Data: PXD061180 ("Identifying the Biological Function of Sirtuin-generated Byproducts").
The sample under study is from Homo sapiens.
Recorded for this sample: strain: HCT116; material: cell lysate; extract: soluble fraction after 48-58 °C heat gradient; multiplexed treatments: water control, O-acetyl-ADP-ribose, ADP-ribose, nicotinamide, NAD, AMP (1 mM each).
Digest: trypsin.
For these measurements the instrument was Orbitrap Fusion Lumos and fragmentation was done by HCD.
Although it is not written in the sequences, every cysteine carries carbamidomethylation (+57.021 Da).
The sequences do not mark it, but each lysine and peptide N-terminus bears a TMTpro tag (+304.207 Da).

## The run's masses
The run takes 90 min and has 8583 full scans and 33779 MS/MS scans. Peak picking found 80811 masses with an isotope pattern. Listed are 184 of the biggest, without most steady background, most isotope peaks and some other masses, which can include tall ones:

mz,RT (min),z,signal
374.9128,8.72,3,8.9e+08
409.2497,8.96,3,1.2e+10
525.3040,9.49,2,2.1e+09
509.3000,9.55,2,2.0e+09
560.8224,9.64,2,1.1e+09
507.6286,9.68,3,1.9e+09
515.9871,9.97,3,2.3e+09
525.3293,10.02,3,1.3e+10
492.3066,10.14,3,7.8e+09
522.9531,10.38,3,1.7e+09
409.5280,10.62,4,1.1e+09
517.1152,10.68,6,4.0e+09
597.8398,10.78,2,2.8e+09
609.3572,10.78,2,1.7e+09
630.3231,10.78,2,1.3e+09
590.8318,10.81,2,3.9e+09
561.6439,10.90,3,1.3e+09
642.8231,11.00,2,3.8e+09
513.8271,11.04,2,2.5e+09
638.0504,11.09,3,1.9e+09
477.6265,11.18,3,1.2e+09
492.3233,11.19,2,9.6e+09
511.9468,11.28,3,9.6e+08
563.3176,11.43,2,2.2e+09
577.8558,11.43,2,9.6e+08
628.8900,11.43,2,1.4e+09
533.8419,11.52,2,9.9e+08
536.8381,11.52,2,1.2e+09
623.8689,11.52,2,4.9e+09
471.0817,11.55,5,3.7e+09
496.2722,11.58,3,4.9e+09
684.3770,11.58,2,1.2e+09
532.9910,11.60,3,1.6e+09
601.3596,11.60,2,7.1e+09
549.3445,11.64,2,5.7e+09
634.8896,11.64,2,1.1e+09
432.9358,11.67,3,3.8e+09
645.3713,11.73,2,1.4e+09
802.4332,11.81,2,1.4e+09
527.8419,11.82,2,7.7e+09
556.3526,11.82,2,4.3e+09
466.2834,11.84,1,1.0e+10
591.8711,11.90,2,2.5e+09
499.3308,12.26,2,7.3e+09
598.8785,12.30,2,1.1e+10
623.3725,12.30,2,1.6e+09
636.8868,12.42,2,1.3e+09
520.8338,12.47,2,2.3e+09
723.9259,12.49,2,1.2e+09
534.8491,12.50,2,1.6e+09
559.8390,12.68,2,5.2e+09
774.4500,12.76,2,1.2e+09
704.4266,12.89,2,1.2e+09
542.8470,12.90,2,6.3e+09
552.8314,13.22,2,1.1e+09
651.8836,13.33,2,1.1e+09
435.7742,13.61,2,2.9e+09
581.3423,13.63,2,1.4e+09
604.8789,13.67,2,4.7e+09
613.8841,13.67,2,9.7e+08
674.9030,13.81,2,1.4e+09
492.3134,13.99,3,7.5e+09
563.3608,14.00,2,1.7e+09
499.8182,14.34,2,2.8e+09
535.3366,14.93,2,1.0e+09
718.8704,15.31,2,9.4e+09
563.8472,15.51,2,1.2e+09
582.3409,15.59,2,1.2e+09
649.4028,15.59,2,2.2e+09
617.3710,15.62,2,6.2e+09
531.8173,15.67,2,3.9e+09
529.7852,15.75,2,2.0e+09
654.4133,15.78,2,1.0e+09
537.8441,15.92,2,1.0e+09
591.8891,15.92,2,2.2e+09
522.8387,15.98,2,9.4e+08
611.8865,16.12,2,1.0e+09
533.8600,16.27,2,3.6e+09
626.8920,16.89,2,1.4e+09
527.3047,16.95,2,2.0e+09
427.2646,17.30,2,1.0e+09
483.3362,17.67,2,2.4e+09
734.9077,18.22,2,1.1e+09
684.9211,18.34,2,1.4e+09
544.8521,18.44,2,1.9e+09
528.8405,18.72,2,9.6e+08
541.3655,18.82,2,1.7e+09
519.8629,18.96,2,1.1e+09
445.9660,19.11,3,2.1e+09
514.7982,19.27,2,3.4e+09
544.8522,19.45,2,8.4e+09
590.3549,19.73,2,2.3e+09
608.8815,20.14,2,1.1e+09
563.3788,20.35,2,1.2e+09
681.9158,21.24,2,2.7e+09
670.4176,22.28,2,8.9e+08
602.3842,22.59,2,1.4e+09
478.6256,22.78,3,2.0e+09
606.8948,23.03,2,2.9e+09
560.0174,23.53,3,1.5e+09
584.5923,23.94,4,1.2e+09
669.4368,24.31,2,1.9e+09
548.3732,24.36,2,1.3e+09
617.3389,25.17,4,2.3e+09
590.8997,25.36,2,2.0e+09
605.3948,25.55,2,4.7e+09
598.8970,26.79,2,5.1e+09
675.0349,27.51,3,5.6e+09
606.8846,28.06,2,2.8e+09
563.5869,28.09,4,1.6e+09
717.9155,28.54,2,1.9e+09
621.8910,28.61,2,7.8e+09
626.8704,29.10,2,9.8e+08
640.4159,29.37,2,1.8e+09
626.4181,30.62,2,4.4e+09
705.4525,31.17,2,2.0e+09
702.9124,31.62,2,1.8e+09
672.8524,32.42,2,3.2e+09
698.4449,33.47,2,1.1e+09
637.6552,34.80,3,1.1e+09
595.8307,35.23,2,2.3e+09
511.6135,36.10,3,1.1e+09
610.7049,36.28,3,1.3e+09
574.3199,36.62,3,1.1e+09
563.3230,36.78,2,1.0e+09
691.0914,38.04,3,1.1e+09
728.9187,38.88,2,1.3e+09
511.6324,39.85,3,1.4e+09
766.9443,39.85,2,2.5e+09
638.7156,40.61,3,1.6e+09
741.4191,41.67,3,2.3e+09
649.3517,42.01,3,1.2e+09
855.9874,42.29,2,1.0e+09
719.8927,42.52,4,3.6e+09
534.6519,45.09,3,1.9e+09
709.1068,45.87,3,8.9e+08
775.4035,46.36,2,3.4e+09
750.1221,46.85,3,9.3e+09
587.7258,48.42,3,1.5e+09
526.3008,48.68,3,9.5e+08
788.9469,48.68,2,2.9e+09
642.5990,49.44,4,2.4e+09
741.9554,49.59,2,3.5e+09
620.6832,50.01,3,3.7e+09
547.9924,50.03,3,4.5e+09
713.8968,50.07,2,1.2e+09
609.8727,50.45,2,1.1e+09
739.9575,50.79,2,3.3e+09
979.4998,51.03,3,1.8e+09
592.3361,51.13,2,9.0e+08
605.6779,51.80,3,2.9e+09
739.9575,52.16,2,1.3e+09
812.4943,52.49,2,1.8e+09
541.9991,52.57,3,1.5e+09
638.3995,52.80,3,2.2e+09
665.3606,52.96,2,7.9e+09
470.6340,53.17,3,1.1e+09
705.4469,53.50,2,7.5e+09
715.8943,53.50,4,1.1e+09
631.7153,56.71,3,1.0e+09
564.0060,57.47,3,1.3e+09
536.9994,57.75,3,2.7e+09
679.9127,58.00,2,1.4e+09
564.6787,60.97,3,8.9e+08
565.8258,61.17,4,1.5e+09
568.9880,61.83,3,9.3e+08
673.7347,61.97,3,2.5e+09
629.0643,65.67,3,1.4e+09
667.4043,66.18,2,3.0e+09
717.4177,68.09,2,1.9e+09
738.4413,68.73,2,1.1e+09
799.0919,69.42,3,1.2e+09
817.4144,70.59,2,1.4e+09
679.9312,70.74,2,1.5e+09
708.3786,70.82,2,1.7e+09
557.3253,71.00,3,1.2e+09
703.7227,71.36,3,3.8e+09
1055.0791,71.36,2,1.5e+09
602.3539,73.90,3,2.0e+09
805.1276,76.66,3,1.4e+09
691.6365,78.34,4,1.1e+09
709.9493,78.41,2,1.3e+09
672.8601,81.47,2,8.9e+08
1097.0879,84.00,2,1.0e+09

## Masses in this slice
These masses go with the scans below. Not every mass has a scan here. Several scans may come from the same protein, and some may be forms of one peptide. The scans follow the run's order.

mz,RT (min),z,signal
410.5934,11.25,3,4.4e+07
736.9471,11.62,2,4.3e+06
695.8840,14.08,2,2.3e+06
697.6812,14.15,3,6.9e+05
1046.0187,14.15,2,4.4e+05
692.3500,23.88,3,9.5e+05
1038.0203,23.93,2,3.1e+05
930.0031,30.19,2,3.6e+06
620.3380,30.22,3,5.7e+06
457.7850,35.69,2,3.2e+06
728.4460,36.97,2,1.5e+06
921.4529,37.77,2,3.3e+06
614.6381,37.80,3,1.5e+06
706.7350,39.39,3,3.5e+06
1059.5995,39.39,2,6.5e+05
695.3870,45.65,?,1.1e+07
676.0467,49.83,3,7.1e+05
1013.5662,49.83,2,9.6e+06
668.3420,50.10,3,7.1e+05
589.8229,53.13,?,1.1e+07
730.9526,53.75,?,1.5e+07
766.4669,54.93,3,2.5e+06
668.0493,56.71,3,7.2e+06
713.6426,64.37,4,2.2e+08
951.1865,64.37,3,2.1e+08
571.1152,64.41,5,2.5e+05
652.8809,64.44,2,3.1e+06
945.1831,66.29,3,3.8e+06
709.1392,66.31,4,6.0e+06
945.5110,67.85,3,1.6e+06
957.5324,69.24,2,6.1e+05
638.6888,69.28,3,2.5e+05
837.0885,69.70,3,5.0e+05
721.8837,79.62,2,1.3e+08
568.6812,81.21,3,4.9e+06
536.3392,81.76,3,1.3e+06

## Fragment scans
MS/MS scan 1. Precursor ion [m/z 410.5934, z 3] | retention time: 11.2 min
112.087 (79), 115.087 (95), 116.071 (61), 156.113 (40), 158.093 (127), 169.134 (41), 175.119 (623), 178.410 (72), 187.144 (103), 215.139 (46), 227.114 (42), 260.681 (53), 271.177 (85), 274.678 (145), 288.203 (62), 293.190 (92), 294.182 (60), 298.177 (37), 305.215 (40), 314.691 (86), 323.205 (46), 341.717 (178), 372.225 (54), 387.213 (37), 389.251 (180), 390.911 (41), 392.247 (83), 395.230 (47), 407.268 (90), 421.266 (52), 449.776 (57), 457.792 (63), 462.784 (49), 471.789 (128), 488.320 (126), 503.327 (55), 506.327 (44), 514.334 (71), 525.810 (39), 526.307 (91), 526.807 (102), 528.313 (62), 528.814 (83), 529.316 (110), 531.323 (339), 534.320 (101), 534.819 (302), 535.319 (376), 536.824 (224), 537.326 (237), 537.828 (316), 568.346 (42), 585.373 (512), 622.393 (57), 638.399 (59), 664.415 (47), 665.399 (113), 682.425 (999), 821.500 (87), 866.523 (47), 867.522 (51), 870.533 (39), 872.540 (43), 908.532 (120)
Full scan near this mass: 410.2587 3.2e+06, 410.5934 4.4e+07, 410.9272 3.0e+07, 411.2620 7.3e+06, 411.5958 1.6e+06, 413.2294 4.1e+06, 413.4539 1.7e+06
Proposed sequence: SRPPVTLR (prob. 99%)
Identified fragments: R-NH3 immonium at 112.087, y1-NH3 at 158.093, y1 at 175.119, internal-TL-CO at 187.144, internal-TL at 215.139, y2-NH3 at 271.177, b2 2+ at 274.678, y2 at 288.203, y5 2+ at 293.190, internal-PPV at 294.182, internal-PVT at 298.177, cleaved tag at 305.215, b3-NH3 2+ at 314.691, b3 2+ at 323.205, y6 2+ at 341.717, y3-NH3 at 372.225, y3 at 389.251, b1 at 392.247, internal-PPVT at 395.230, b5 2+ at 421.266, b6-H2O 2+ at 462.784, b6 2+ at 471.789, y4 at 488.320, b2-NH3 at 531.323, y5-NH3 at 568.346, y5 at 585.373, y6-H2O at 664.415, y6-NH3 at 665.399, y6 at 682.425, y7-NH3 at 821.500

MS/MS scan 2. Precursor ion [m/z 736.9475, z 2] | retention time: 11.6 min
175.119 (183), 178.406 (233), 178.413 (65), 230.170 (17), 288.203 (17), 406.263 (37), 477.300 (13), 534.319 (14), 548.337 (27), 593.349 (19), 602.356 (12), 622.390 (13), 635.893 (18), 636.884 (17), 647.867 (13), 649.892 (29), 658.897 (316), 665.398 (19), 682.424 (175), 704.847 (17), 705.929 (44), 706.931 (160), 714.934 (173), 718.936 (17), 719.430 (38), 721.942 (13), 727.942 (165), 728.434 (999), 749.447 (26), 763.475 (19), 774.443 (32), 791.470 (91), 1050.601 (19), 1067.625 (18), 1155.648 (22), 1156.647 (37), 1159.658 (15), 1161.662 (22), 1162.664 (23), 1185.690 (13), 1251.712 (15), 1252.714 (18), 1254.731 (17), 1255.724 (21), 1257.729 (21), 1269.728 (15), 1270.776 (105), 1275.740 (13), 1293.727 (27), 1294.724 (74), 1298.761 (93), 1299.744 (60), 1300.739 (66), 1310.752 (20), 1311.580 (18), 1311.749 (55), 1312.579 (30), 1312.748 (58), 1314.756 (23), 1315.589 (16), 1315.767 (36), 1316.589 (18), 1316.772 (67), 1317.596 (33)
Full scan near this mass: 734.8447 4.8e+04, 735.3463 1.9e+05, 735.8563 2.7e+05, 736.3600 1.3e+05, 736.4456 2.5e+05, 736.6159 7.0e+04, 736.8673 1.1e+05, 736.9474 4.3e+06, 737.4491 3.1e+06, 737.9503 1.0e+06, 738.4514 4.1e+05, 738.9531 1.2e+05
Compared with scan 1, this peptide measures about 243.12 Da heavier. Recurring here: scan 1's y1, y2 and y6. Moved by the same mass, divided by the ion's charge: scan 1's b6 2+ to 593.349 (b9 2+ here).
Proposed sequence: TAASRPPVTLR (prob. 99%)
Identified fragments: y1 at 175.119, y2 at 288.203, b1 at 406.263, b2 at 477.300, y10 2+ at 534.319, b3 at 548.337, b9 2+ at 593.349, b10 2+ at 649.892, y6-NH3 at 665.398, y6 at 682.424, precursor-H2O 2+ at 727.942, precursor-NH3 2+ at 728.434, a5 at 763.475, b5-NH3 at 774.443, b5 at 791.470, y10-NH3 at 1050.601, y10 at 1067.625, b9 at 1185.690

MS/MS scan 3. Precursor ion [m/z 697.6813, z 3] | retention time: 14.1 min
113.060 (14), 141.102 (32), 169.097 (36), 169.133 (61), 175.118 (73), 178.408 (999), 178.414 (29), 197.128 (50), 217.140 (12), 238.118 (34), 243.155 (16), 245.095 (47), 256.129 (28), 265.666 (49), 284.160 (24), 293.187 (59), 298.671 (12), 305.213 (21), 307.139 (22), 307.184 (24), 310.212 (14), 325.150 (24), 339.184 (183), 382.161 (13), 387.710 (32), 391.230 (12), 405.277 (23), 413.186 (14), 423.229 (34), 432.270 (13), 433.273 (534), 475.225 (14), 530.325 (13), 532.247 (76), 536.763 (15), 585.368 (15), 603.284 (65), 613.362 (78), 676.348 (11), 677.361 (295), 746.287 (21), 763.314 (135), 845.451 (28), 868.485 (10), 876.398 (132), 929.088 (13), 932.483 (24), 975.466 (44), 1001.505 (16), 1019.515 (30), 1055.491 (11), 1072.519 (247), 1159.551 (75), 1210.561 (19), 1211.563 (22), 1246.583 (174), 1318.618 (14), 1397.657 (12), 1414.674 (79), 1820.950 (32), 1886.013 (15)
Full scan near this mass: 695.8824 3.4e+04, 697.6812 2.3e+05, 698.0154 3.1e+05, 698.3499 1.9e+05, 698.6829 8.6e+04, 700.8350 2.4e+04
Proposed sequence: QPM[+15.9949]PASSPVICAGGQDR (prob. 99%)
Identified fragments: internal-PA-CO at 141.102, internal-PA at 169.097, internal-PV-CO at 169.133, y1 at 175.118, internal-PV at 197.128, y4 2+ at 238.118, internal-PM[+15.9949] at 245.095, internal-PAS at 256.129, internal-SPV at 284.160, cleaved tag at 305.213, internal-PVI at 310.212, y7 2+ at 382.161, a1 at 405.277, internal-PM[+15.9949]PA at 413.186, b1 at 433.273, y4 at 475.225, b2 at 530.325, y5 at 532.247, y10 2+ at 536.763, y6 at 603.284, b3-CH4SO at 613.362, precursor-CH4SO 3+ at 676.348, b3 at 677.361, y7-NH3 at 746.287, y7 at 763.314, b5 at 845.451, b6-CH4SO at 868.485, y8 at 876.398, b6 at 932.483, y9 at 975.466, b7-H2O at 1001.505, b7 at 1019.515, y10-NH3 at 1055.491, y10 at 1072.519, y11 at 1159.551, y12 at 1246.583, y14-NH3 at 1397.657, y14 at 1414.674

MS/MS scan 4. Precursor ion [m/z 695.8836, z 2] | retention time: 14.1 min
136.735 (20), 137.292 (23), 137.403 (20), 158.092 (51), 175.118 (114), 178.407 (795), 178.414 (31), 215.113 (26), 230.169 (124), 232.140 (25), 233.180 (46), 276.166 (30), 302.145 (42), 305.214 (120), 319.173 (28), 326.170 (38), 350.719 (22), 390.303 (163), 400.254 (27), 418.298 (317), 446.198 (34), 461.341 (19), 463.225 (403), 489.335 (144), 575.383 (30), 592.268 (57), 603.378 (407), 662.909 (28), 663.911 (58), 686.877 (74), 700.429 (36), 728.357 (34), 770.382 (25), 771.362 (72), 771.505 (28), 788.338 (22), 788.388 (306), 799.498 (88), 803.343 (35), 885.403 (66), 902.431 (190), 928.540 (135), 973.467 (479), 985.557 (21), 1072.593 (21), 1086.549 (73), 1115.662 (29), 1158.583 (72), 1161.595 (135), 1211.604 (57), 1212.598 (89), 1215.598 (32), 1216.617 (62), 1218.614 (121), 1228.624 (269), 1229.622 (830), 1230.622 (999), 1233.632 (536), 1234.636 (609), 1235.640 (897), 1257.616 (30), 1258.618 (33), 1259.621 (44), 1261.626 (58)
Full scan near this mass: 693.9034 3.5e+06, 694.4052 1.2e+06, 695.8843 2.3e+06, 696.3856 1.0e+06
Proposed sequence: IANPVEGSSGR (prob. 99%)
Identified fragments: y1-NH3 at 158.092, y1 at 175.118, y2-NH3 at 215.113, y2 at 232.140, y3-NH3 at 302.145, cleaved tag at 305.214, y3 at 319.173, internal-PVE at 326.170, a1 at 390.303, b1 at 418.298, y5-NH3 at 446.198, a2 at 461.341, y5 at 463.225, b2 at 489.335, a3 at 575.383, y6 at 592.268, b3 at 603.378, precursor-H2O 2+ at 686.877, b4 at 700.429, y8-H2O at 770.382, y8-NH3 at 771.362, a5 at 771.505, y8 at 788.388, b5 at 799.498, y9-NH3 at 885.403, y9 at 902.431, b6 at 928.540, y10 at 973.467, b7 at 985.557, b8 at 1072.593

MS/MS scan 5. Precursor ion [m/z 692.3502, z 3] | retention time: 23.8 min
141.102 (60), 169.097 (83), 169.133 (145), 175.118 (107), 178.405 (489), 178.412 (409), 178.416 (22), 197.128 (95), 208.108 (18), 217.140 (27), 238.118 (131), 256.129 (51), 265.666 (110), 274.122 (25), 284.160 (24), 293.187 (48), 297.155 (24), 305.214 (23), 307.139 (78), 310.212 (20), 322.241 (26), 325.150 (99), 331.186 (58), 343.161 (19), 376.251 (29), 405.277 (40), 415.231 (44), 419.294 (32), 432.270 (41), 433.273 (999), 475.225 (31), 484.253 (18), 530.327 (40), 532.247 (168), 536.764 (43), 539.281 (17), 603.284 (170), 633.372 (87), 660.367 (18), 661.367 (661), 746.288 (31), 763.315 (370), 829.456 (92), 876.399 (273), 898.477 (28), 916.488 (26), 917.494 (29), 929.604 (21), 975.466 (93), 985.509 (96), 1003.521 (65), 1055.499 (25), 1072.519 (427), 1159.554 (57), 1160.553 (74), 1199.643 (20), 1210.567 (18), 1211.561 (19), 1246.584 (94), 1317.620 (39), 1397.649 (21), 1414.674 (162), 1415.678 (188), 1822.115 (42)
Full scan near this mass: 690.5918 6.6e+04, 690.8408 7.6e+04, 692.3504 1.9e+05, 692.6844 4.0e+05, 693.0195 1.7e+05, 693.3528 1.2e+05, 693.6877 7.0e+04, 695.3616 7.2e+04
Against scan 3, the neutral mass is about 15.99 Da lighter. The peaks in common include scan 3's y7, y8, y9, y10, y10 2+, y11, y12 and y14. Shifted by that mass: scan 3's b3 to 661.367, b5 to 829.456, b6 to 916.488, b7 to 1003.521.
Proposed sequence: QPMPASSPVICAGGQDR (prob. 99%)
Identified fragments: internal-PA-CO at 141.102, internal-PA at 169.097, internal-PV-CO at 169.133, y1 at 175.118, internal-PV at 197.128, y4 2+ at 238.118, internal-PAS at 256.129, internal-IC at 274.122, internal-SPV at 284.160, cleaved tag at 305.214, internal-PVI at 310.212, internal-PASS at 343.161, a1 at 405.277, b1 at 433.273, y4 at 475.225, b2 at 530.327, y5 at 532.247, y10 2+ at 536.764, internal-PASSPV at 539.281, y6 at 603.284, a3 at 633.372, b3 at 661.367, y7-NH3 at 746.288, y7 at 763.315, b5 at 829.456, y8 at 876.399, b6-H2O at 898.477, b6 at 916.488, b6 13C at 917.494, y9 at 975.466, b7-H2O at 985.509, b7 at 1003.521, y10-NH3 at 1055.499, y10 at 1072.519, y11 at 1159.554, y11 13C at 1160.553, b9 at 1199.643, y12 at 1246.584, y13 at 1317.620, y14-NH3 at 1397.649, y14 at 1414.674, y14 13C at 1415.678

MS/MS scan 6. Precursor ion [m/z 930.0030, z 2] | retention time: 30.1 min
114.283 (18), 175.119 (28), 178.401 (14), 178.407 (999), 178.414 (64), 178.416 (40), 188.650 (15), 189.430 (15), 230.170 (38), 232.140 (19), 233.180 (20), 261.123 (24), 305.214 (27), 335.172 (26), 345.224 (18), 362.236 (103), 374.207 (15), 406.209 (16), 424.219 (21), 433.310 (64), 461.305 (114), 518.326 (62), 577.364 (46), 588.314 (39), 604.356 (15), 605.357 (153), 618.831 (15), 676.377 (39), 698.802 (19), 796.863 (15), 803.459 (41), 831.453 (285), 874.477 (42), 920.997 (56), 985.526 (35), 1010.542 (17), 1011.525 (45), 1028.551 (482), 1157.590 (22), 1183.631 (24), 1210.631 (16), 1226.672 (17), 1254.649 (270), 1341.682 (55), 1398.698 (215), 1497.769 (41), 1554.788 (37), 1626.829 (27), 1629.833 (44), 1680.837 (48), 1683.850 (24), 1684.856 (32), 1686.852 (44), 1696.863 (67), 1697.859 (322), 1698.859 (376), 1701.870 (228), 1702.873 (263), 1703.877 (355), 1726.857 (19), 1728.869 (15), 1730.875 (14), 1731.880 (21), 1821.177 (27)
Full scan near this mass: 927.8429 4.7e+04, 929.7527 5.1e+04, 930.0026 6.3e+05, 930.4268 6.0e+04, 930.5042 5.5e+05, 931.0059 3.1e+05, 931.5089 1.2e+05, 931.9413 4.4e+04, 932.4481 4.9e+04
Proposed sequence: GVGSPEPGPTAPYLGR (prob. 99%)
Identified fragments: y1 at 175.119, y2 at 232.140, cleaved tag at 305.214, y3 at 345.224, b1 at 362.236, internal-PYL at 374.207, internal-PGPTA at 424.219, a2 at 433.310, b2 at 461.305, b3 at 518.326, a4 at 577.364, y5-NH3 at 588.314, b4 at 605.357, y6 at 676.377, a6 at 803.459, b6 at 831.453, y8 at 874.477, precursor-H2O 2+ at 920.997, b8 at 985.526, y10-H2O at 1010.542, y10-NH3 at 1011.525, y10 at 1028.551, y11 at 1157.590, b10 at 1183.631, y13 at 1341.682, y14 at 1398.698, y15 at 1497.769

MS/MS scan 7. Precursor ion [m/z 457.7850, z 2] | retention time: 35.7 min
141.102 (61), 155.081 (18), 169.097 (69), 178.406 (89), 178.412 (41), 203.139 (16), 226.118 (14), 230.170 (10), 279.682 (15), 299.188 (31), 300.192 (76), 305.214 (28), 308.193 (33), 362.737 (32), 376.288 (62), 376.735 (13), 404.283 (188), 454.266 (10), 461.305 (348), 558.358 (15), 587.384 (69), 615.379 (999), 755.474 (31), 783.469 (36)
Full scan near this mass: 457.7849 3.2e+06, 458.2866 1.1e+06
Proposed sequence: VGPGPAL (prob. 99%)
Identified fragments: internal-PA-CO at 141.102, internal-GP at 155.081, internal-PA at 169.097, y2 at 203.139, internal-GPA at 226.118, y3 at 300.192, cleaved tag at 305.214, a1 at 376.288, b1 at 404.283, y5 at 454.266, b2 at 461.305, b3 at 558.358, a4 at 587.384, b4 at 615.379, a6 at 755.474, b6 at 783.469

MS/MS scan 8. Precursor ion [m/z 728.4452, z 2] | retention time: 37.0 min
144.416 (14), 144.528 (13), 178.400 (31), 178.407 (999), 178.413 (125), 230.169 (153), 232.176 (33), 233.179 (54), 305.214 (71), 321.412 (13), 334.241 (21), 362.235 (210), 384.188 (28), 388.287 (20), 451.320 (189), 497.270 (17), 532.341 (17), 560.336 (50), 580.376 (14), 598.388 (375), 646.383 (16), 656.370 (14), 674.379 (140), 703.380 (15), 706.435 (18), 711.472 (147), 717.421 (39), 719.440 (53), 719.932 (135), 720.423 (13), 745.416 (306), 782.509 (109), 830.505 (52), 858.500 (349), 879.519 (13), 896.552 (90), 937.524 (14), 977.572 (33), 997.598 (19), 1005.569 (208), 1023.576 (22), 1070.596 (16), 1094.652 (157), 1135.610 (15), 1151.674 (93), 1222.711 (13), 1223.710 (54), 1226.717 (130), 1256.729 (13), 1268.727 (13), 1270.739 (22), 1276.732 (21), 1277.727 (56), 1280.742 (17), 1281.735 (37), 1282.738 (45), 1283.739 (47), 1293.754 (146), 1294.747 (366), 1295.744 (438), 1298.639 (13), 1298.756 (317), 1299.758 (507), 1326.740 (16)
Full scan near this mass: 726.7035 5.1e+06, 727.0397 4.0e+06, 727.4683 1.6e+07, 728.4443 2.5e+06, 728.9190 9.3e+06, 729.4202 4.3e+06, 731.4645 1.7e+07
Proposed sequence: GPTNAIFK (prob. 99%)
Identified fragments: cleaved tag at 305.214, a1 at 334.241, b1 at 362.235, internal-PTNA at 384.188, y1 at 451.320, internal-PTNAI at 497.270, a3 at 532.341, b3 at 560.336, y2-H2O at 580.376, y2 at 598.388, a4 at 646.383, b4-H2O at 656.370, b4 at 674.379, y3 at 711.472, a5 at 717.421, precursor-H2O 2+ at 719.440, precursor-NH3 2+ at 719.932, b5 at 745.416, y4 at 782.509, a6 at 830.505, b6 at 858.500, y5-NH3 at 879.519, y5 at 896.552, a7 at 977.572, y6 at 997.598, b7 at 1005.569, y7 at 1094.652

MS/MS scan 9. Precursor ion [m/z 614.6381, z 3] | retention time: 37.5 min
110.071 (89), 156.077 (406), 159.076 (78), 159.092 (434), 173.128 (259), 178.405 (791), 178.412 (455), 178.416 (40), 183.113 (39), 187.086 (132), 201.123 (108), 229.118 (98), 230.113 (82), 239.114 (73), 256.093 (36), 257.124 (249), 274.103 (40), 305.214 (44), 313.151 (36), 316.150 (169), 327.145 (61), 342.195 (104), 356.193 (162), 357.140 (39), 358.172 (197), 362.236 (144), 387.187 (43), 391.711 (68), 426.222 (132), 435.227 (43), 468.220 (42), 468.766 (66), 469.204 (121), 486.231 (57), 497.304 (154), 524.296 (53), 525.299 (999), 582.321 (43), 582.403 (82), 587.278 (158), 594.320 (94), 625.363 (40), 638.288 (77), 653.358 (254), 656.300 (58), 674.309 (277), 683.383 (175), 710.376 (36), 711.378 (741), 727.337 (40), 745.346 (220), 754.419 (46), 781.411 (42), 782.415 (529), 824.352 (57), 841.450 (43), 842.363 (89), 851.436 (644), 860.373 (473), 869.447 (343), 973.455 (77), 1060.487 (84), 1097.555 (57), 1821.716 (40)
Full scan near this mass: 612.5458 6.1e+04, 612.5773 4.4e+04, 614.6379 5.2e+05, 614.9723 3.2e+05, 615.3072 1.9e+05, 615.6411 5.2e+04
Proposed sequence: GYWASLDASTQTTH (prob. 99%)
Identified fragments: H immonium at 110.071, y1 at 156.077, internal-AS at 159.076, W immonium at 159.092, internal-SL-CO at 173.128, internal-SL-H2O at 183.113, internal-SL at 201.123, internal-LD at 229.118, internal-TQ at 230.113, y2-H2O at 239.114, internal-DAS-H2O at 256.093, y2 at 257.124, internal-DAS at 274.103, cleaved tag at 305.214, internal-SLD at 316.150, y3 at 358.172, b1 at 362.236, internal-ASLD at 387.187, y4-H2O at 468.220, y4-NH3 at 469.204, y4 at 486.231, a2 at 497.304, b2 at 525.299, y5 at 587.278, y6-H2O at 656.300, y6 at 674.309, a3 at 683.383, b3 at 711.378, y7-H2O at 727.337, y7 at 745.346, a4 at 754.419, b4 at 782.415, a5 at 841.450, y8-H2O at 842.363, b5-H2O at 851.436, y8 at 860.373, b5 at 869.447, y9 at 973.455, y10 at 1060.487, b7 at 1097.555

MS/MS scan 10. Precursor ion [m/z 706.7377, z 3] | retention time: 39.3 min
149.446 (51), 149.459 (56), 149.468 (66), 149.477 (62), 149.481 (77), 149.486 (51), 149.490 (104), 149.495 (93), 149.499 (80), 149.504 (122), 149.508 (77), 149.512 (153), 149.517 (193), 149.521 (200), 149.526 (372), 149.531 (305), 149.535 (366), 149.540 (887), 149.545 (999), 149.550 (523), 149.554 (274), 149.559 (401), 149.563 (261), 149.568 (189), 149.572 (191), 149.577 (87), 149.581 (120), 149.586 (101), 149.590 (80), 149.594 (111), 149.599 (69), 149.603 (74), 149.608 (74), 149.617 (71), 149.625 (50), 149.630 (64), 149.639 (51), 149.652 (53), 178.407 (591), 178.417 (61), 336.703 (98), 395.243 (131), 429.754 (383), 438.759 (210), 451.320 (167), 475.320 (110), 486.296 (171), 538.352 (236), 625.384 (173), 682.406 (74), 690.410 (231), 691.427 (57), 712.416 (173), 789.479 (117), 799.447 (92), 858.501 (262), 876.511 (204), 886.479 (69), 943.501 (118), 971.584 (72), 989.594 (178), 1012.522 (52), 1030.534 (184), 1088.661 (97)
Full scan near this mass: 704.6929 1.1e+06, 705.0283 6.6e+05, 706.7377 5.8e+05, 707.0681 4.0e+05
Proposed sequence: LGSQVSLVSGSSSSSK (prob. 99%)
Identified fragments: y1 at 451.320, b2 at 475.320, y2 at 538.352, y3 at 625.384, b4 at 690.410, y4 at 712.416, b5 at 789.479, y5 at 799.447, b6-H2O at 858.501, b6 at 876.511, y6 at 886.479, y7 at 943.501, b7-H2O at 971.584, b7 at 989.594, y8-H2O at 1012.522, y8 at 1030.534, b8 at 1088.661

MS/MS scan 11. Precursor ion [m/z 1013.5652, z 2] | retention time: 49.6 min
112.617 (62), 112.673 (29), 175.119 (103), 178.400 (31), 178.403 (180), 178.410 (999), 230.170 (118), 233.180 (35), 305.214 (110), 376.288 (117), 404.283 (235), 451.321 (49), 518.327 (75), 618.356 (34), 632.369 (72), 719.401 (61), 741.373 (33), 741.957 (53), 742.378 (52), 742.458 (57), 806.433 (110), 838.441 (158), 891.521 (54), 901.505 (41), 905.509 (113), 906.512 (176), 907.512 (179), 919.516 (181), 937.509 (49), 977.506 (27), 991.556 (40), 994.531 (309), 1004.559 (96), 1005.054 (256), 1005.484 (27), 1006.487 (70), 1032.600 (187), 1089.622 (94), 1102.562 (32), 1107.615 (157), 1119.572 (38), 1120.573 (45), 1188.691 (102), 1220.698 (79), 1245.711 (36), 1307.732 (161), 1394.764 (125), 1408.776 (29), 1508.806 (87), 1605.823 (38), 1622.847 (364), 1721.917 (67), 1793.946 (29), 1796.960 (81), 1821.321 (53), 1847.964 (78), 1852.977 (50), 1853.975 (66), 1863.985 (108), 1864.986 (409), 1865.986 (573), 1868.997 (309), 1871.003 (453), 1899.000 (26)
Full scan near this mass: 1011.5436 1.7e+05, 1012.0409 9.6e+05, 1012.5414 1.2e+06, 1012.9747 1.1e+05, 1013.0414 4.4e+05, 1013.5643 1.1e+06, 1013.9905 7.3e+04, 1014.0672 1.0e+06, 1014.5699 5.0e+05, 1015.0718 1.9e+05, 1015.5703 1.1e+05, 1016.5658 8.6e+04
Proposed sequence: VNNSSLIGVGYTQTLR (prob. 99%)
Identified fragments: y1 at 175.119, cleaved tag at 305.214, a1 at 376.288, b1 at 404.283, b2 at 518.327, y5 at 618.356, b3 at 632.369, b4 at 719.401, b5 at 806.433, y7 at 838.441, a6 at 891.521, b6-H2O at 901.505, b6 at 919.516, y8 at 937.509, y9-NH3 at 977.506, y9 at 994.531, precursor-H2O 2+ at 1004.559, precursor-NH3 2+ at 1005.054, b7 at 1032.600, b8 at 1089.622, y10 at 1107.615, b9 at 1188.691, y11 at 1220.698, b10 at 1245.711, y12 at 1307.732, y13 at 1394.764, b11 at 1408.776, y14 at 1508.806, y15-NH3 at 1605.823, y15 at 1622.847, b14-NH3 at 1721.917

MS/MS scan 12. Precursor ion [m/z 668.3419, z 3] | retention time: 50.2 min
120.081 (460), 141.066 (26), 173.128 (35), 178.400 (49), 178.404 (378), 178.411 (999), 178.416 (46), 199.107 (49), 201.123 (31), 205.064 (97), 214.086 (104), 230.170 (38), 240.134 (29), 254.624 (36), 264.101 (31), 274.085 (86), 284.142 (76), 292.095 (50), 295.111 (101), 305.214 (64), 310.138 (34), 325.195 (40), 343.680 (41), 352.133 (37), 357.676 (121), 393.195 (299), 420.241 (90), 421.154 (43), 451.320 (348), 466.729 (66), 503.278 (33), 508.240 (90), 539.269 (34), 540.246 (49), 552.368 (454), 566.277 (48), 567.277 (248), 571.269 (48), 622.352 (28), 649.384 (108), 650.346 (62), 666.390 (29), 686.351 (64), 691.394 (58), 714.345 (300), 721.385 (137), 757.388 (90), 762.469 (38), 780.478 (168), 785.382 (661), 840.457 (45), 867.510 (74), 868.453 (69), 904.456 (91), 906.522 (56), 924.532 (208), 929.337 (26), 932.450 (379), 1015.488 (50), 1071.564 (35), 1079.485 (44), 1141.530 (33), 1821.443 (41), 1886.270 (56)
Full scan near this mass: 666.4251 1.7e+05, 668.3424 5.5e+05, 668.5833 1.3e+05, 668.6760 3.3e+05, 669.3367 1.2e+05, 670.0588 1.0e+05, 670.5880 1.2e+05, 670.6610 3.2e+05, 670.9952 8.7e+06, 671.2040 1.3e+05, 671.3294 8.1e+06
Proposed sequence: DM[+15.9949]FAFM[+15.9949]GSLDTK (prob. 99%)
Identified fragments: F immonium at 120.081, internal-SL-CO at 173.128, internal-SL at 201.123, internal-M[+15.9949]G at 205.064, internal-M[+15.9949]GS-H2O at 274.085, internal-M[+15.9949]GS at 292.095, internal-M[+15.9949]F at 295.111, cleaved tag at 305.214, y3-H2O 2+ at 325.195, internal-FM[+15.9949]G at 352.133, b1 at 420.241, y1 at 451.320, b2-CH4SO at 503.278, y2 at 552.368, b2 at 567.277, y3-H2O at 649.384, b3-CH4SO at 650.346, a3 at 686.351, b3 at 714.345, b4-CH4SO at 721.385, a4 at 757.388, y4-H2O at 762.469, y4 at 780.478, b4 at 785.382, y5 at 867.510, b5-CH4SO at 868.453, a5 at 904.456, y6-H2O at 906.522, y6 at 924.532, b5 at 932.450, b6-CH4SO at 1015.488, y7 at 1071.564, b6 at 1079.485

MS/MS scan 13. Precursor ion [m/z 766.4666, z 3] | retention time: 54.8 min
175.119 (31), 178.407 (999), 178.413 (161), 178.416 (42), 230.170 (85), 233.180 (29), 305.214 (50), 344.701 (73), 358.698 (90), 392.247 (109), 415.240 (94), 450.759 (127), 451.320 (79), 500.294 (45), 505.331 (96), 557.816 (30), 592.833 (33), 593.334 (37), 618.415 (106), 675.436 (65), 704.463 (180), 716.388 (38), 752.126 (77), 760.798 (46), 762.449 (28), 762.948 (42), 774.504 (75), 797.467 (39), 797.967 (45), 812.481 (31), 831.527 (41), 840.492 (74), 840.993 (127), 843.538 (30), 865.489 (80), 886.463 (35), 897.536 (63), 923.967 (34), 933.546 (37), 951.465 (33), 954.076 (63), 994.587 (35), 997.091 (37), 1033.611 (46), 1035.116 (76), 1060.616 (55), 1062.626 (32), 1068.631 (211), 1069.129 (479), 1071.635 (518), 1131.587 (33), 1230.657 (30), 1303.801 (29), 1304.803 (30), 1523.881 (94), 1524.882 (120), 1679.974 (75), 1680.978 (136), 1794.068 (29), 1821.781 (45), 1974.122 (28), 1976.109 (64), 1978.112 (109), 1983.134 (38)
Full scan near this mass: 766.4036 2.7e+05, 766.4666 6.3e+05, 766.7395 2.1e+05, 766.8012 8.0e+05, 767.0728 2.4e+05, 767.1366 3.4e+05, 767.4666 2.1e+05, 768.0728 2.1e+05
Proposed sequence: SLIGVGYTQTLRPGVK (prob. 99%)
Identified fragments: cleaved tag at 305.214, b1 at 392.247, y1 at 451.320, b2 at 505.331, b3 at 618.415, b4 at 675.436, y4 at 704.463, precursor-NH3 3+ at 760.798, y11 2+ at 762.449, y11 2+ 13C at 762.948, b5 at 774.504, b12 2+ at 797.467, b12 2+ 13C at 797.967, b6 at 831.527, y13 2+ at 840.492, y13 2+ 13C at 840.993, y5-NH3 at 843.538, b7 at 994.587, y9 at 1303.801, y9 13C at 1304.803, y11 at 1523.881, y11 13C at 1524.882, y13 at 1679.974, y13 13C at 1680.978

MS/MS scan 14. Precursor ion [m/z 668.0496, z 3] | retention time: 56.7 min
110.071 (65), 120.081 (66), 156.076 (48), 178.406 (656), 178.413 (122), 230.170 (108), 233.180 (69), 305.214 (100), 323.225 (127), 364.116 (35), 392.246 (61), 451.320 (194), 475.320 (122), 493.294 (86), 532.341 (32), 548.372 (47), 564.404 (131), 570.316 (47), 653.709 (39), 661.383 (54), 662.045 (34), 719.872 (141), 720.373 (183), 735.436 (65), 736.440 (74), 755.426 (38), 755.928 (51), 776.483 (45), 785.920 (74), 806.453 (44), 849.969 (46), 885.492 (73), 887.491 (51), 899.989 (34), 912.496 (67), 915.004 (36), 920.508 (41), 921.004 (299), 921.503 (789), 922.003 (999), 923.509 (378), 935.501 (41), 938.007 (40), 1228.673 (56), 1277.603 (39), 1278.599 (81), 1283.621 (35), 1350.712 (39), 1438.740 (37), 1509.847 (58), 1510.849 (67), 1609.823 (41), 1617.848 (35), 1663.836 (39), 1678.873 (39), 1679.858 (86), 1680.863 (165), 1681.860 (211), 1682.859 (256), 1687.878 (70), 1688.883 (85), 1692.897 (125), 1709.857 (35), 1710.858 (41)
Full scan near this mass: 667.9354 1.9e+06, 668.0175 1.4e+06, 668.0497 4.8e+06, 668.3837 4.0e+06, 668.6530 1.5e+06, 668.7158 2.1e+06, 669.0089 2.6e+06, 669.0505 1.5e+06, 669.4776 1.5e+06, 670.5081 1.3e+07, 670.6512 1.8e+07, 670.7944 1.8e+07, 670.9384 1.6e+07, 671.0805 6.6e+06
Proposed sequence: STPAITLESPDIK, carrying a sodium ion in place of a proton (+21.982 Da) at an undetermined site (prob. 40%); something unlisted (prob. 60%)
Identified fragments: cleaved tag at 305.214, b1 at 392.246, y1 at 451.320, b2 at 493.294, y2 at 564.404, b4 at 661.383, precursor-H2O 3+ at 662.045, y11 2+ at 755.426, y11 2+ 13C at 755.928, y5 at 885.492, y8 at 1228.673, b11 at 1438.740, y11 at 1509.847, y11 13C at 1510.849

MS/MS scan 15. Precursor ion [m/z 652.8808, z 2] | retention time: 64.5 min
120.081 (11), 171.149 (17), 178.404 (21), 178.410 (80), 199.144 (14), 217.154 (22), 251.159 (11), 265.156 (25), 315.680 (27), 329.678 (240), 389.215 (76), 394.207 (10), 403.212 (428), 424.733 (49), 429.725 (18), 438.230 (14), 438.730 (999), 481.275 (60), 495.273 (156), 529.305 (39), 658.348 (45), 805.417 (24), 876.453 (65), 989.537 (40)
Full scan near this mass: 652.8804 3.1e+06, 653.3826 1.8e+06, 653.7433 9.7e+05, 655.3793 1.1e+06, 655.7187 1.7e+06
Proposed sequence: SHEFALVVV (prob. 99%)
Identified fragments: F immonium at 120.081, y2-H2O at 199.144, y2 at 217.154, b4-H2O 2+ at 394.207, b4 2+ at 403.212, b5-H2O 2+ at 429.725, b5 2+ at 438.730, b6 2+ at 495.273, b2 at 529.305, b3 at 658.348, b4 at 805.417, b5 at 876.453, b6 at 989.537

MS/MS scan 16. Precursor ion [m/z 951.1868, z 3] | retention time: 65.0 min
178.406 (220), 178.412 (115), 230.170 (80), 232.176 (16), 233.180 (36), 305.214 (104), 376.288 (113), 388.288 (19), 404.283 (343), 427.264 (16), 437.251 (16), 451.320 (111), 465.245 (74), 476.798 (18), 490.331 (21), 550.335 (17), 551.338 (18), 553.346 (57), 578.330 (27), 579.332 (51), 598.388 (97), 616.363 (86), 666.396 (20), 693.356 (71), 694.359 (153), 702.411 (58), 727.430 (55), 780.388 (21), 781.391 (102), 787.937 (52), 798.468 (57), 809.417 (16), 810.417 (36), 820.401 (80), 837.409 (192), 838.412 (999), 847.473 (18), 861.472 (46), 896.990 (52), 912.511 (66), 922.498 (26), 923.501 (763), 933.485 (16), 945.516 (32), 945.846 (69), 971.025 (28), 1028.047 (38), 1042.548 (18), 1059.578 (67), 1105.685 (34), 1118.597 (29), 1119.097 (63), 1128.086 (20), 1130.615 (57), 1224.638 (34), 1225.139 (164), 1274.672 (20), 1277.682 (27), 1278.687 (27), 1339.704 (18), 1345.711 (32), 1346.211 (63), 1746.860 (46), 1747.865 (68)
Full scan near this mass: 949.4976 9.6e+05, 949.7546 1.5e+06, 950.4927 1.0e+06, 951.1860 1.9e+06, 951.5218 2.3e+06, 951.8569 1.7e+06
Proposed sequence: VPDGKPENEFAFNAEFK (prob. 99%)
Identified fragments: cleaved tag at 305.214, a1 at 376.288, b1 at 404.283, y1 at 451.320, b5 2+ at 553.346, y2 at 598.388, b3 at 616.363, b7 2+ at 666.396, internal-PDGK at 702.411, y3 at 727.430, b9 2+ at 787.937, y4 at 798.468, b10 2+ at 861.472, b11 2+ at 896.990, y5 at 912.511, precursor-NH3 3+ at 945.516, precursor-NH3 3+ 13C at 945.846, y6-NH3 at 1042.548, y6 at 1059.578, b5 at 1105.685, y14 2+ at 1118.597, y14 2+ 13C at 1119.097, y7 at 1130.615, y16 2+ at 1224.638, y8 at 1277.682, y8 13C at 1278.687, y12 at 1746.860, y12 13C at 1747.865

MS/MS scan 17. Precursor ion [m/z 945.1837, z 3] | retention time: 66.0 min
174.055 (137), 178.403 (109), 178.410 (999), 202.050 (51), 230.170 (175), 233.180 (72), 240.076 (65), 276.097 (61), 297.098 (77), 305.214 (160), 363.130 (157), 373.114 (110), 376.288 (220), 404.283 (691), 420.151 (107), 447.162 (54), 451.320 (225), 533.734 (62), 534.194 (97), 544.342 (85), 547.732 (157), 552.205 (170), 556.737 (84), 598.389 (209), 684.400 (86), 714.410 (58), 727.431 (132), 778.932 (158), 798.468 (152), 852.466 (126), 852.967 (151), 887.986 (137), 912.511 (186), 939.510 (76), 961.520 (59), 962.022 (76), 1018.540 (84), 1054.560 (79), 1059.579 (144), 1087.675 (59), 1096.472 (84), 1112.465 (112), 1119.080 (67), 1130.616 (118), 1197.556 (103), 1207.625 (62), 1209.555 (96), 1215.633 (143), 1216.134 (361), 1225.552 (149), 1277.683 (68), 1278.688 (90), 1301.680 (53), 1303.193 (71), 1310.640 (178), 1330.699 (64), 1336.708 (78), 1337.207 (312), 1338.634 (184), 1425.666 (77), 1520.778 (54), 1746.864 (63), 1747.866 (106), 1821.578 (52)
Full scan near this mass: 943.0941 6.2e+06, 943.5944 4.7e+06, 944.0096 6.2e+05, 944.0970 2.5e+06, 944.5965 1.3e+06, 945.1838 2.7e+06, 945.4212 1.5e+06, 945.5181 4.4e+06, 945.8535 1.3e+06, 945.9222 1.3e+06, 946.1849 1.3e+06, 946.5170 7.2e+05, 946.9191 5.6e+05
Against scan 16, this peptide measures about 18.01 Da lighter. Recurring here: scan 16's y2, y3, y4, y5, y6, y7, y8 and y12. Shifted by that mass, divided by the ion's charge: scan 16's b5 to 1087.675, b5 2+ to 544.342, b9 2+ to 778.932, b10 2+ to 852.466, b11 2+ to 887.986.
Proposed sequence: VPD[-18.0106]GKPENEFAFNAEFK (prob. 85%); something unlisted (prob. 15%)
Identified fragments: cleaved tag at 305.214, a1 at 376.288, b1 at 404.283, y1 at 451.320, b5 2+ at 544.342, y2 at 598.389, internal-PD[-18.0106]GK at 684.400, b8 2+ at 714.410, y3 at 727.431, b9 2+ at 778.932, y4 at 798.468, b10 2+ at 852.466, b10 2+ 13C at 852.967, b11 2+ at 887.986, y5 at 912.511, precursor-NH3 3+ at 939.510, b12 2+ at 961.520, b12 2+ 13C at 962.022, b13 2+ at 1018.540, y6 at 1059.579, b5 at 1087.675, y7 at 1130.616, y16 2+ at 1215.633, y16 2+ 13C at 1216.134, y8 at 1277.683, y8 13C at 1278.688, y10 at 1520.778, y12 at 1746.864, y12 13C at 1747.866

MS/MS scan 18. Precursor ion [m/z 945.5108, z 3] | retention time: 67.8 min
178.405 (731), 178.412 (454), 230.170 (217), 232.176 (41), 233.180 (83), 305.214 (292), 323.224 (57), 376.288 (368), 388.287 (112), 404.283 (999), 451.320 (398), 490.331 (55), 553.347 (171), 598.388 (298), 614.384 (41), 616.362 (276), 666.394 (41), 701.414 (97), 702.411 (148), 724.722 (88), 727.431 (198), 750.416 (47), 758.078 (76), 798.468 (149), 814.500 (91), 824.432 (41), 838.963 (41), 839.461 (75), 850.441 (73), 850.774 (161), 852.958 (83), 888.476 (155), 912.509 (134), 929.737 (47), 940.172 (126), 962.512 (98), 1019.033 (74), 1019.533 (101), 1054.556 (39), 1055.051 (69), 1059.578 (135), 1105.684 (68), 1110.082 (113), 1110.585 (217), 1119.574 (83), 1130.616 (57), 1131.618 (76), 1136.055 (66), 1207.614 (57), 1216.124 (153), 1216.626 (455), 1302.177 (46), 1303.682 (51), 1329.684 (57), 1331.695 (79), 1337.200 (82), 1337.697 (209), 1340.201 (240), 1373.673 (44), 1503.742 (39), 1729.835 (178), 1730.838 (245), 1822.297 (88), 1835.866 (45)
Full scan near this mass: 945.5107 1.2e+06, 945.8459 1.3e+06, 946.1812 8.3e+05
Against scan 16, the neutral mass is about 17.03 Da lighter. Recurring here: scan 16's b7 2+, y1, y2, y3, y4, y5, y6 and y7. Moved by the same mass, divided by the ion's charge: scan 16's b10 2+ to 852.958, b11 2+ to 888.476, y12 to 1729.835, y14 2+ to 1110.082, y16 2+ to 1216.124.
Proposed sequence: VPDGKPEN[-17.0265]EFAFNAEFK (prob. 70%); something unlisted (prob. 30%)
Identified fragments: cleaved tag at 305.214, a1 at 376.288, b1 at 404.283, y1 at 451.320, internal-GK at 490.331, b5 2+ at 553.347, y2 at 598.388, b3 at 616.362, b7 2+ at 666.394, internal-PDGK at 702.411, y3 at 727.431, y4 at 798.468, b10 2+ at 852.958, b11 2+ at 888.476, y5 at 912.509, b13 2+ at 1019.033, b13 2+ 13C at 1019.533, b14 2+ at 1054.556, b14 2+ 13C at 1055.051, y6 at 1059.578, b5 at 1105.684, y14 2+ at 1110.082, y14 2+ 13C at 1110.585, y7 at 1130.616, y7 13C at 1131.618, y16-NH3 2+ at 1207.614, y16 2+ at 1216.124, y10 at 1503.742, y12 at 1729.835, y12 13C at 1730.838

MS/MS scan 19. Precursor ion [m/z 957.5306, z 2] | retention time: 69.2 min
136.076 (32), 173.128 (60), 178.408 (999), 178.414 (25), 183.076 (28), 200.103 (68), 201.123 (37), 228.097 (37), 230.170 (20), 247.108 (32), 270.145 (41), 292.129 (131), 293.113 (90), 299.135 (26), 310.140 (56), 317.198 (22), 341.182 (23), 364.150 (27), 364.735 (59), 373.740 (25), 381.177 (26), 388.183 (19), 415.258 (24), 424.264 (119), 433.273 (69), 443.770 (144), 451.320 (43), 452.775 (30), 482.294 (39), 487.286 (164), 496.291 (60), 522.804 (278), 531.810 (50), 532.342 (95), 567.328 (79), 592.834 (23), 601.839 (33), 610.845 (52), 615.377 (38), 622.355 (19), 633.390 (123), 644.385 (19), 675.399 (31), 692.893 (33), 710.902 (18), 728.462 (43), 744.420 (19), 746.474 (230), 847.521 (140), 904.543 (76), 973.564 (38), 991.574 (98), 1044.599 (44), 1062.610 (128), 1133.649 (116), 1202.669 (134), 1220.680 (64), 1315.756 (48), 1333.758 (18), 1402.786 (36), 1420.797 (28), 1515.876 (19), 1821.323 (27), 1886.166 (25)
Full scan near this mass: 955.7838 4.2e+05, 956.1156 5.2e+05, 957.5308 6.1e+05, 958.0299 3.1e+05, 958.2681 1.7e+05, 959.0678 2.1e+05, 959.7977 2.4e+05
Proposed sequence: QVTITGSAASISLAQY (prob. 99%)
Identified fragments: Y immonium at 136.076, y2-H2O at 292.129, y2-NH3 at 293.113, y2 at 310.140, y3-NH3 at 364.150, y3 at 381.177, internal-VTIT at 415.258, b1 at 433.273, b2 at 532.342, b3-H2O at 615.377, b3 at 633.390, b4-H2O at 728.462, b4 at 746.474, b5 at 847.521, b6 at 904.543, b7-H2O at 973.564, b7 at 991.574, b8-H2O at 1044.599, b8 at 1062.610, b9 at 1133.649, b10-H2O at 1202.669, b10 at 1220.680, b11-H2O at 1315.756, b11 at 1333.758, b12-H2O at 1402.786, b12 at 1420.797, b13-H2O at 1515.876

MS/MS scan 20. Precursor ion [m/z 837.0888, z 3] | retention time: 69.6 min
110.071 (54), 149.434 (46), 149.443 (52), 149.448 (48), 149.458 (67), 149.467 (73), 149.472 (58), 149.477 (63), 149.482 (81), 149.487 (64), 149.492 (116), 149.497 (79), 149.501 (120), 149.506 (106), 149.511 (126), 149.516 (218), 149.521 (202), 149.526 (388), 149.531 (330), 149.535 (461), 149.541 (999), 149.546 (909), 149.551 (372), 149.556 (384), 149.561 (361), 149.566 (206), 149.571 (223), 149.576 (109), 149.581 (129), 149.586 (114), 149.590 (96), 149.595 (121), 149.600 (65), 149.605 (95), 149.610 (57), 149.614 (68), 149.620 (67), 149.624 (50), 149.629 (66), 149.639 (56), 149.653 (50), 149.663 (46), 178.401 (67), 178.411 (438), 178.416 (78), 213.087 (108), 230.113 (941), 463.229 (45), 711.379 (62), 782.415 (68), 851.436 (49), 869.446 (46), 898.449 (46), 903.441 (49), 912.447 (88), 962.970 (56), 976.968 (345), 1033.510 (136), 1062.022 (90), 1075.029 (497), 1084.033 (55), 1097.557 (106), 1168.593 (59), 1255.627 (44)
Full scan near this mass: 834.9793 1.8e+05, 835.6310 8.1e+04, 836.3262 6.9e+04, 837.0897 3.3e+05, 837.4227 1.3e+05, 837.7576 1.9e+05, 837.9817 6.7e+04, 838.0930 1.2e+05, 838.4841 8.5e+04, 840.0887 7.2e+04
Against scan 9, this peptide measures about 667.35 Da heavier. The peaks in common include that scan's b3, b4, b5 and b7.
Proposed sequence: GYWASLDASTQTTHELTIPN (prob. 99%)
Identified fragments: H immonium at 110.071, y2-NH3 at 213.087, y2 at 230.113, b3 at 711.379, b4 at 782.415, b5-H2O at 851.436, b5 at 869.446, b14-H2O 2+ at 903.441, b14 2+ at 912.447, b15 2+ at 976.968, b16 2+ at 1033.510, b17-H2O 2+ at 1075.029, b17 2+ at 1084.033, b7 at 1097.557, b8 at 1168.593, b9 at 1255.627

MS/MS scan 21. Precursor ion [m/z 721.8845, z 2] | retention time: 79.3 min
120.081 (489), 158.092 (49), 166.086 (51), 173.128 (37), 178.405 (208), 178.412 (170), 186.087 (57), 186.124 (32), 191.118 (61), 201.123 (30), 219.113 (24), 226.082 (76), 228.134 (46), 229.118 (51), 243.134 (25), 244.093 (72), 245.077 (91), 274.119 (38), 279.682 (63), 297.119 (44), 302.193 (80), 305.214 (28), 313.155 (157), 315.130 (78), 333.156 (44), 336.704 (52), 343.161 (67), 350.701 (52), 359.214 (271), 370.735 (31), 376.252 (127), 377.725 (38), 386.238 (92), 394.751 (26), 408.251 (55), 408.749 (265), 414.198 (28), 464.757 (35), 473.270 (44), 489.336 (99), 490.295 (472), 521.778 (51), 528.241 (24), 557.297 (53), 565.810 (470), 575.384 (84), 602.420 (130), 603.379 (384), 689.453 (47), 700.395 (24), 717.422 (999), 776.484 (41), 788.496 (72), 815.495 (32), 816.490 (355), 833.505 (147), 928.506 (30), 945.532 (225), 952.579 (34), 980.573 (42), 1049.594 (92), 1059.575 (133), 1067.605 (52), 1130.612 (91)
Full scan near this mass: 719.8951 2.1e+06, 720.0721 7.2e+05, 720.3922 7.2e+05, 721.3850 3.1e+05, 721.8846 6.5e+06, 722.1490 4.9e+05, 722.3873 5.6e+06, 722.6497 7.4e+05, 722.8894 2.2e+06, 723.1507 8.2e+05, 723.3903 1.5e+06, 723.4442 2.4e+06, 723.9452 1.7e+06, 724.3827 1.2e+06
Proposed sequence: ANINVENAFF (prob. 99%)
Identified fragments: F immonium at 120.081, internal-NA-CO at 158.092, y1 at 166.086, internal-NA at 186.087, internal-AF-CO at 191.118, internal-VE-CO at 201.123, internal-AF at 219.113, internal-EN-H2O at 226.082, internal-NI at 228.134, internal-VE at 229.118, internal-EN at 244.093, internal-ENA-H2O at 297.119, cleaved tag at 305.214, y2 at 313.155, internal-ENA at 315.130, internal-NAF at 333.156, internal-NVE at 343.161, b1 at 376.252, internal-VENA at 414.198, b2-NH3 at 473.270, b2 at 490.295, a3 at 575.384, b3 at 603.379, b4-NH3 at 700.395, b4 at 717.422, a5 at 788.496, b5 at 816.490, b6-NH3 at 928.506, b6 at 945.532, b7 at 1059.575, b8 at 1130.612

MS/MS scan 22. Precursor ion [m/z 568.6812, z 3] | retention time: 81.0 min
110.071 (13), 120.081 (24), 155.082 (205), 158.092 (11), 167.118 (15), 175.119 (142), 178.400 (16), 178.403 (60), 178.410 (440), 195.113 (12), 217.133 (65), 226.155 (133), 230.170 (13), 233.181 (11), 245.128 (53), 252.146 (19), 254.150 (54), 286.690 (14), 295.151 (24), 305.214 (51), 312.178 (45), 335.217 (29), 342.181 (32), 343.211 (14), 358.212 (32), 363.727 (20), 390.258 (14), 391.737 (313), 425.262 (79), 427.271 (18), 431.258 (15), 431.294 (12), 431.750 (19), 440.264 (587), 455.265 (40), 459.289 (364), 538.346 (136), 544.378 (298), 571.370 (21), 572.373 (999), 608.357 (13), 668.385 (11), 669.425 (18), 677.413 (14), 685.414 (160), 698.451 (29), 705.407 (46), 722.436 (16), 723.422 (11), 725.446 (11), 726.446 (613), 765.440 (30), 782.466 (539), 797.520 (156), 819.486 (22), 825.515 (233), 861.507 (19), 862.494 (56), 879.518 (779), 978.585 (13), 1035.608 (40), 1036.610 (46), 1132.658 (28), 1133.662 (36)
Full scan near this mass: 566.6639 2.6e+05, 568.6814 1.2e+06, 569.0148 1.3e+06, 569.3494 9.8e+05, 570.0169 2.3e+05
Proposed sequence: PGLPGVPPFLLHR (prob. 99%)
Identified fragments: H immonium at 110.071, F immonium at 120.081, internal-PG at 155.082, y1-NH3 at 158.092, internal-PP-CO at 167.118, y1 at 175.119, internal-PP at 195.113, internal-PF-CO at 217.133, internal-PF at 245.128, internal-PGV at 254.150, y2-NH3 at 295.151, cleaved tag at 305.214, y2 at 312.178, internal-PPF at 342.181, y5 2+ at 343.211, internal-PFL at 358.212, y6 2+ at 391.737, y3 at 425.262, a2 at 431.294, y7-NH3 2+ at 431.750, y7 2+ at 440.264, internal-PPFL at 455.265, b2 at 459.289, y4 at 538.346, a3 at 544.378, b3 at 572.373, internal-PFLLH at 608.357, y5-NH3 at 668.385, b4 at 669.425, y5 at 685.414, a5 at 698.451, internal-PPFLLH at 705.407, b5 at 726.446, y6-NH3 at 765.440, y6 at 782.466, a6 at 797.520, b6 at 825.515, y7-NH3 at 862.494, y7 at 879.518, y8 at 978.585, y9 at 1035.608, y9 13C at 1036.610, y10 at 1132.658, y10 13C at 1133.662

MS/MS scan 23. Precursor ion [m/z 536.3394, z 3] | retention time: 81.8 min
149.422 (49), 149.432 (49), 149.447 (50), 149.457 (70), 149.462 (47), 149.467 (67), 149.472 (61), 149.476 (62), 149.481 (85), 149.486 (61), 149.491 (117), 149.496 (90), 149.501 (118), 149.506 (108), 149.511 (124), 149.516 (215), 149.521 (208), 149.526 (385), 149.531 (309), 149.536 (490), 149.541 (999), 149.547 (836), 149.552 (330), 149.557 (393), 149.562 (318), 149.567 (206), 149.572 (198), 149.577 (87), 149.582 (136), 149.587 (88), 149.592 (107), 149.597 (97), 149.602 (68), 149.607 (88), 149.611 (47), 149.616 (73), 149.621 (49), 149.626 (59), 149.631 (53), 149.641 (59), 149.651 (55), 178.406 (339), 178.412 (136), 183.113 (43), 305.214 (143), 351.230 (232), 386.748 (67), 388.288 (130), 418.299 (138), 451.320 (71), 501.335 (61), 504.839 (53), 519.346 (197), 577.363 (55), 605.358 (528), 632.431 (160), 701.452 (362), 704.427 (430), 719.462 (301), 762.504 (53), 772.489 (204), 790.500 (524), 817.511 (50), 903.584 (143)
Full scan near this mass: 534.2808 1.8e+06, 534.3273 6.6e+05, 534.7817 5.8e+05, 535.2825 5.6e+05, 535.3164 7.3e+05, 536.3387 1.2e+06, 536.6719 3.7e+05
Proposed sequence: LTLSALVD[-18.0106]GK (prob. 90%)
Identified fragments: cleaved tag at 305.214, b1 at 418.299, y1 at 451.320, b2-H2O at 501.335, b2 at 519.346, y3 at 605.358, b3 at 632.431, b4-H2O at 701.452, y4 at 704.427, b4 at 719.462, a5 at 762.504, b5-H2O at 772.489, b5 at 790.500, y5 at 817.511, b6 at 903.584

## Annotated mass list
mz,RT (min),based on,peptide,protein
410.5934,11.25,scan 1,SRPPVTLR,PCBP1 (or a close relative)
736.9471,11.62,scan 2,TAASRPPVTLR,PCBP1 (or a close relative)
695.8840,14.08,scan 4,IANPVEGSSGR,PCBP1
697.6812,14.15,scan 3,QPM[+15.9949]PASSPVICAGGQDR,PCBP1
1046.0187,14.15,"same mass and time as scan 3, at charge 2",QPM[+15.9949]PASSPVICAGGQDR,PCBP1
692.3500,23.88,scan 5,QPMPASSPVICAGGQDR,PCBP1
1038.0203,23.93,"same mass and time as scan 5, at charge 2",QPMPASSPVICAGGQDR,PCBP1
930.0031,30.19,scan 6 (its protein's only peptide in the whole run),GVGSPEPGPTAPYLGR,ZDHHC5 (rests on one peptide)
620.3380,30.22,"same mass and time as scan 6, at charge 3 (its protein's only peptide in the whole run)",GVGSPEPGPTAPYLGR,ZDHHC5 (rests on one peptide)
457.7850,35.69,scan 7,VGPGPAL,PFAS
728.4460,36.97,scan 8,GPTNAIFK,PCBP1 (or a close relative)
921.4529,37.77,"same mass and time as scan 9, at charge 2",GYWASLDASTQTTH,PCBP1
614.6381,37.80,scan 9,GYWASLDASTQTTH,PCBP1
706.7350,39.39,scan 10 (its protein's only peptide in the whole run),LGSQVSLVSGSSSSSK,WWC1 (rests on one peptide)
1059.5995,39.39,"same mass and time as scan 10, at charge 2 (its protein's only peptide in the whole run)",LGSQVSLVSGSSSSSK,WWC1 (rests on one peptide)
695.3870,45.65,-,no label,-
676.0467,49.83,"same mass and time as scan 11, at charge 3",VNNSSLIGVGYTQTLR,VDAC2
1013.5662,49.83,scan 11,VNNSSLIGVGYTQTLR,VDAC2
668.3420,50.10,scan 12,DM[+15.9949]FAFM[+15.9949]GSLDTK,BABAM1
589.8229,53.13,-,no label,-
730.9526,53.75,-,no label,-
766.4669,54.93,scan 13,SLIGVGYTQTLRPGVK,VDAC2
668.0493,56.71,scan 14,"STPAITLESPDIK, carrying a sodium ion in place of a proton (+21.982 Da) at an undetermined site (only a guess)","CYB5R3, if the peptide is right"
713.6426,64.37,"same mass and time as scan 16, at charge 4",VPDGKPENEFAFNAEFK,PPA1
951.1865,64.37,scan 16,VPDGKPENEFAFNAEFK,PPA1
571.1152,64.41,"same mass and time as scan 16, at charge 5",VPDGKPENEFAFNAEFK,PPA1
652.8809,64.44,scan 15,SHEFALVVV,BABAM1
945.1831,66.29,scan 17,VPD[-18.0106]GKPENEFAFNAEFK,PPA1
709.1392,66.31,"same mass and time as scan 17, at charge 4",VPD[-18.0106]GKPENEFAFNAEFK,PPA1
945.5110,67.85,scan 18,VPDGKPEN[-17.0265]EFAFNAEFK (uncertain),"PPA1, if the peptide is right"
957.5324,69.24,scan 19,QVTITGSAASISLAQY,PCBP1 (or a close relative)
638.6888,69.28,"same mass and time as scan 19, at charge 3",QVTITGSAASISLAQY,PCBP1 (or a close relative)
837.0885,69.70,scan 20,GYWASLDASTQTTHELTIPN,PCBP1
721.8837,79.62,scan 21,ANINVENAFF,RAB8A
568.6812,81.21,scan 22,PGLPGVPPFLLHR,DDAH2
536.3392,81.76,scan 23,LTLSALVD[-18.0106]GK,VDAC2

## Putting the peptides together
- Scans 1, 2, 3, 4, 5, 8, 9, 19 and 20: 8 peptides of Poly(rC)-binding protein 1 (PCBP1, Q15365). These scans cover residues 63-70, 91-101, 184-200, 269-288 and 315-341 of its 356 residues. 4 of the peptides could also come from a close relative.
- Scans 11, 13 and 23: 3 peptides of Non-selective voltage-gated ion channel VDAC2 (VDAC2, P45880). These scans cover residues 248-277 of its 294 residues.
- Scans 12 and 15: 2 peptides of BRISC and BRCA1-A complex member 1 (BABAM1, Q9NWV8). These scans cover residues 141-149 and 263-274 of its 329 residues.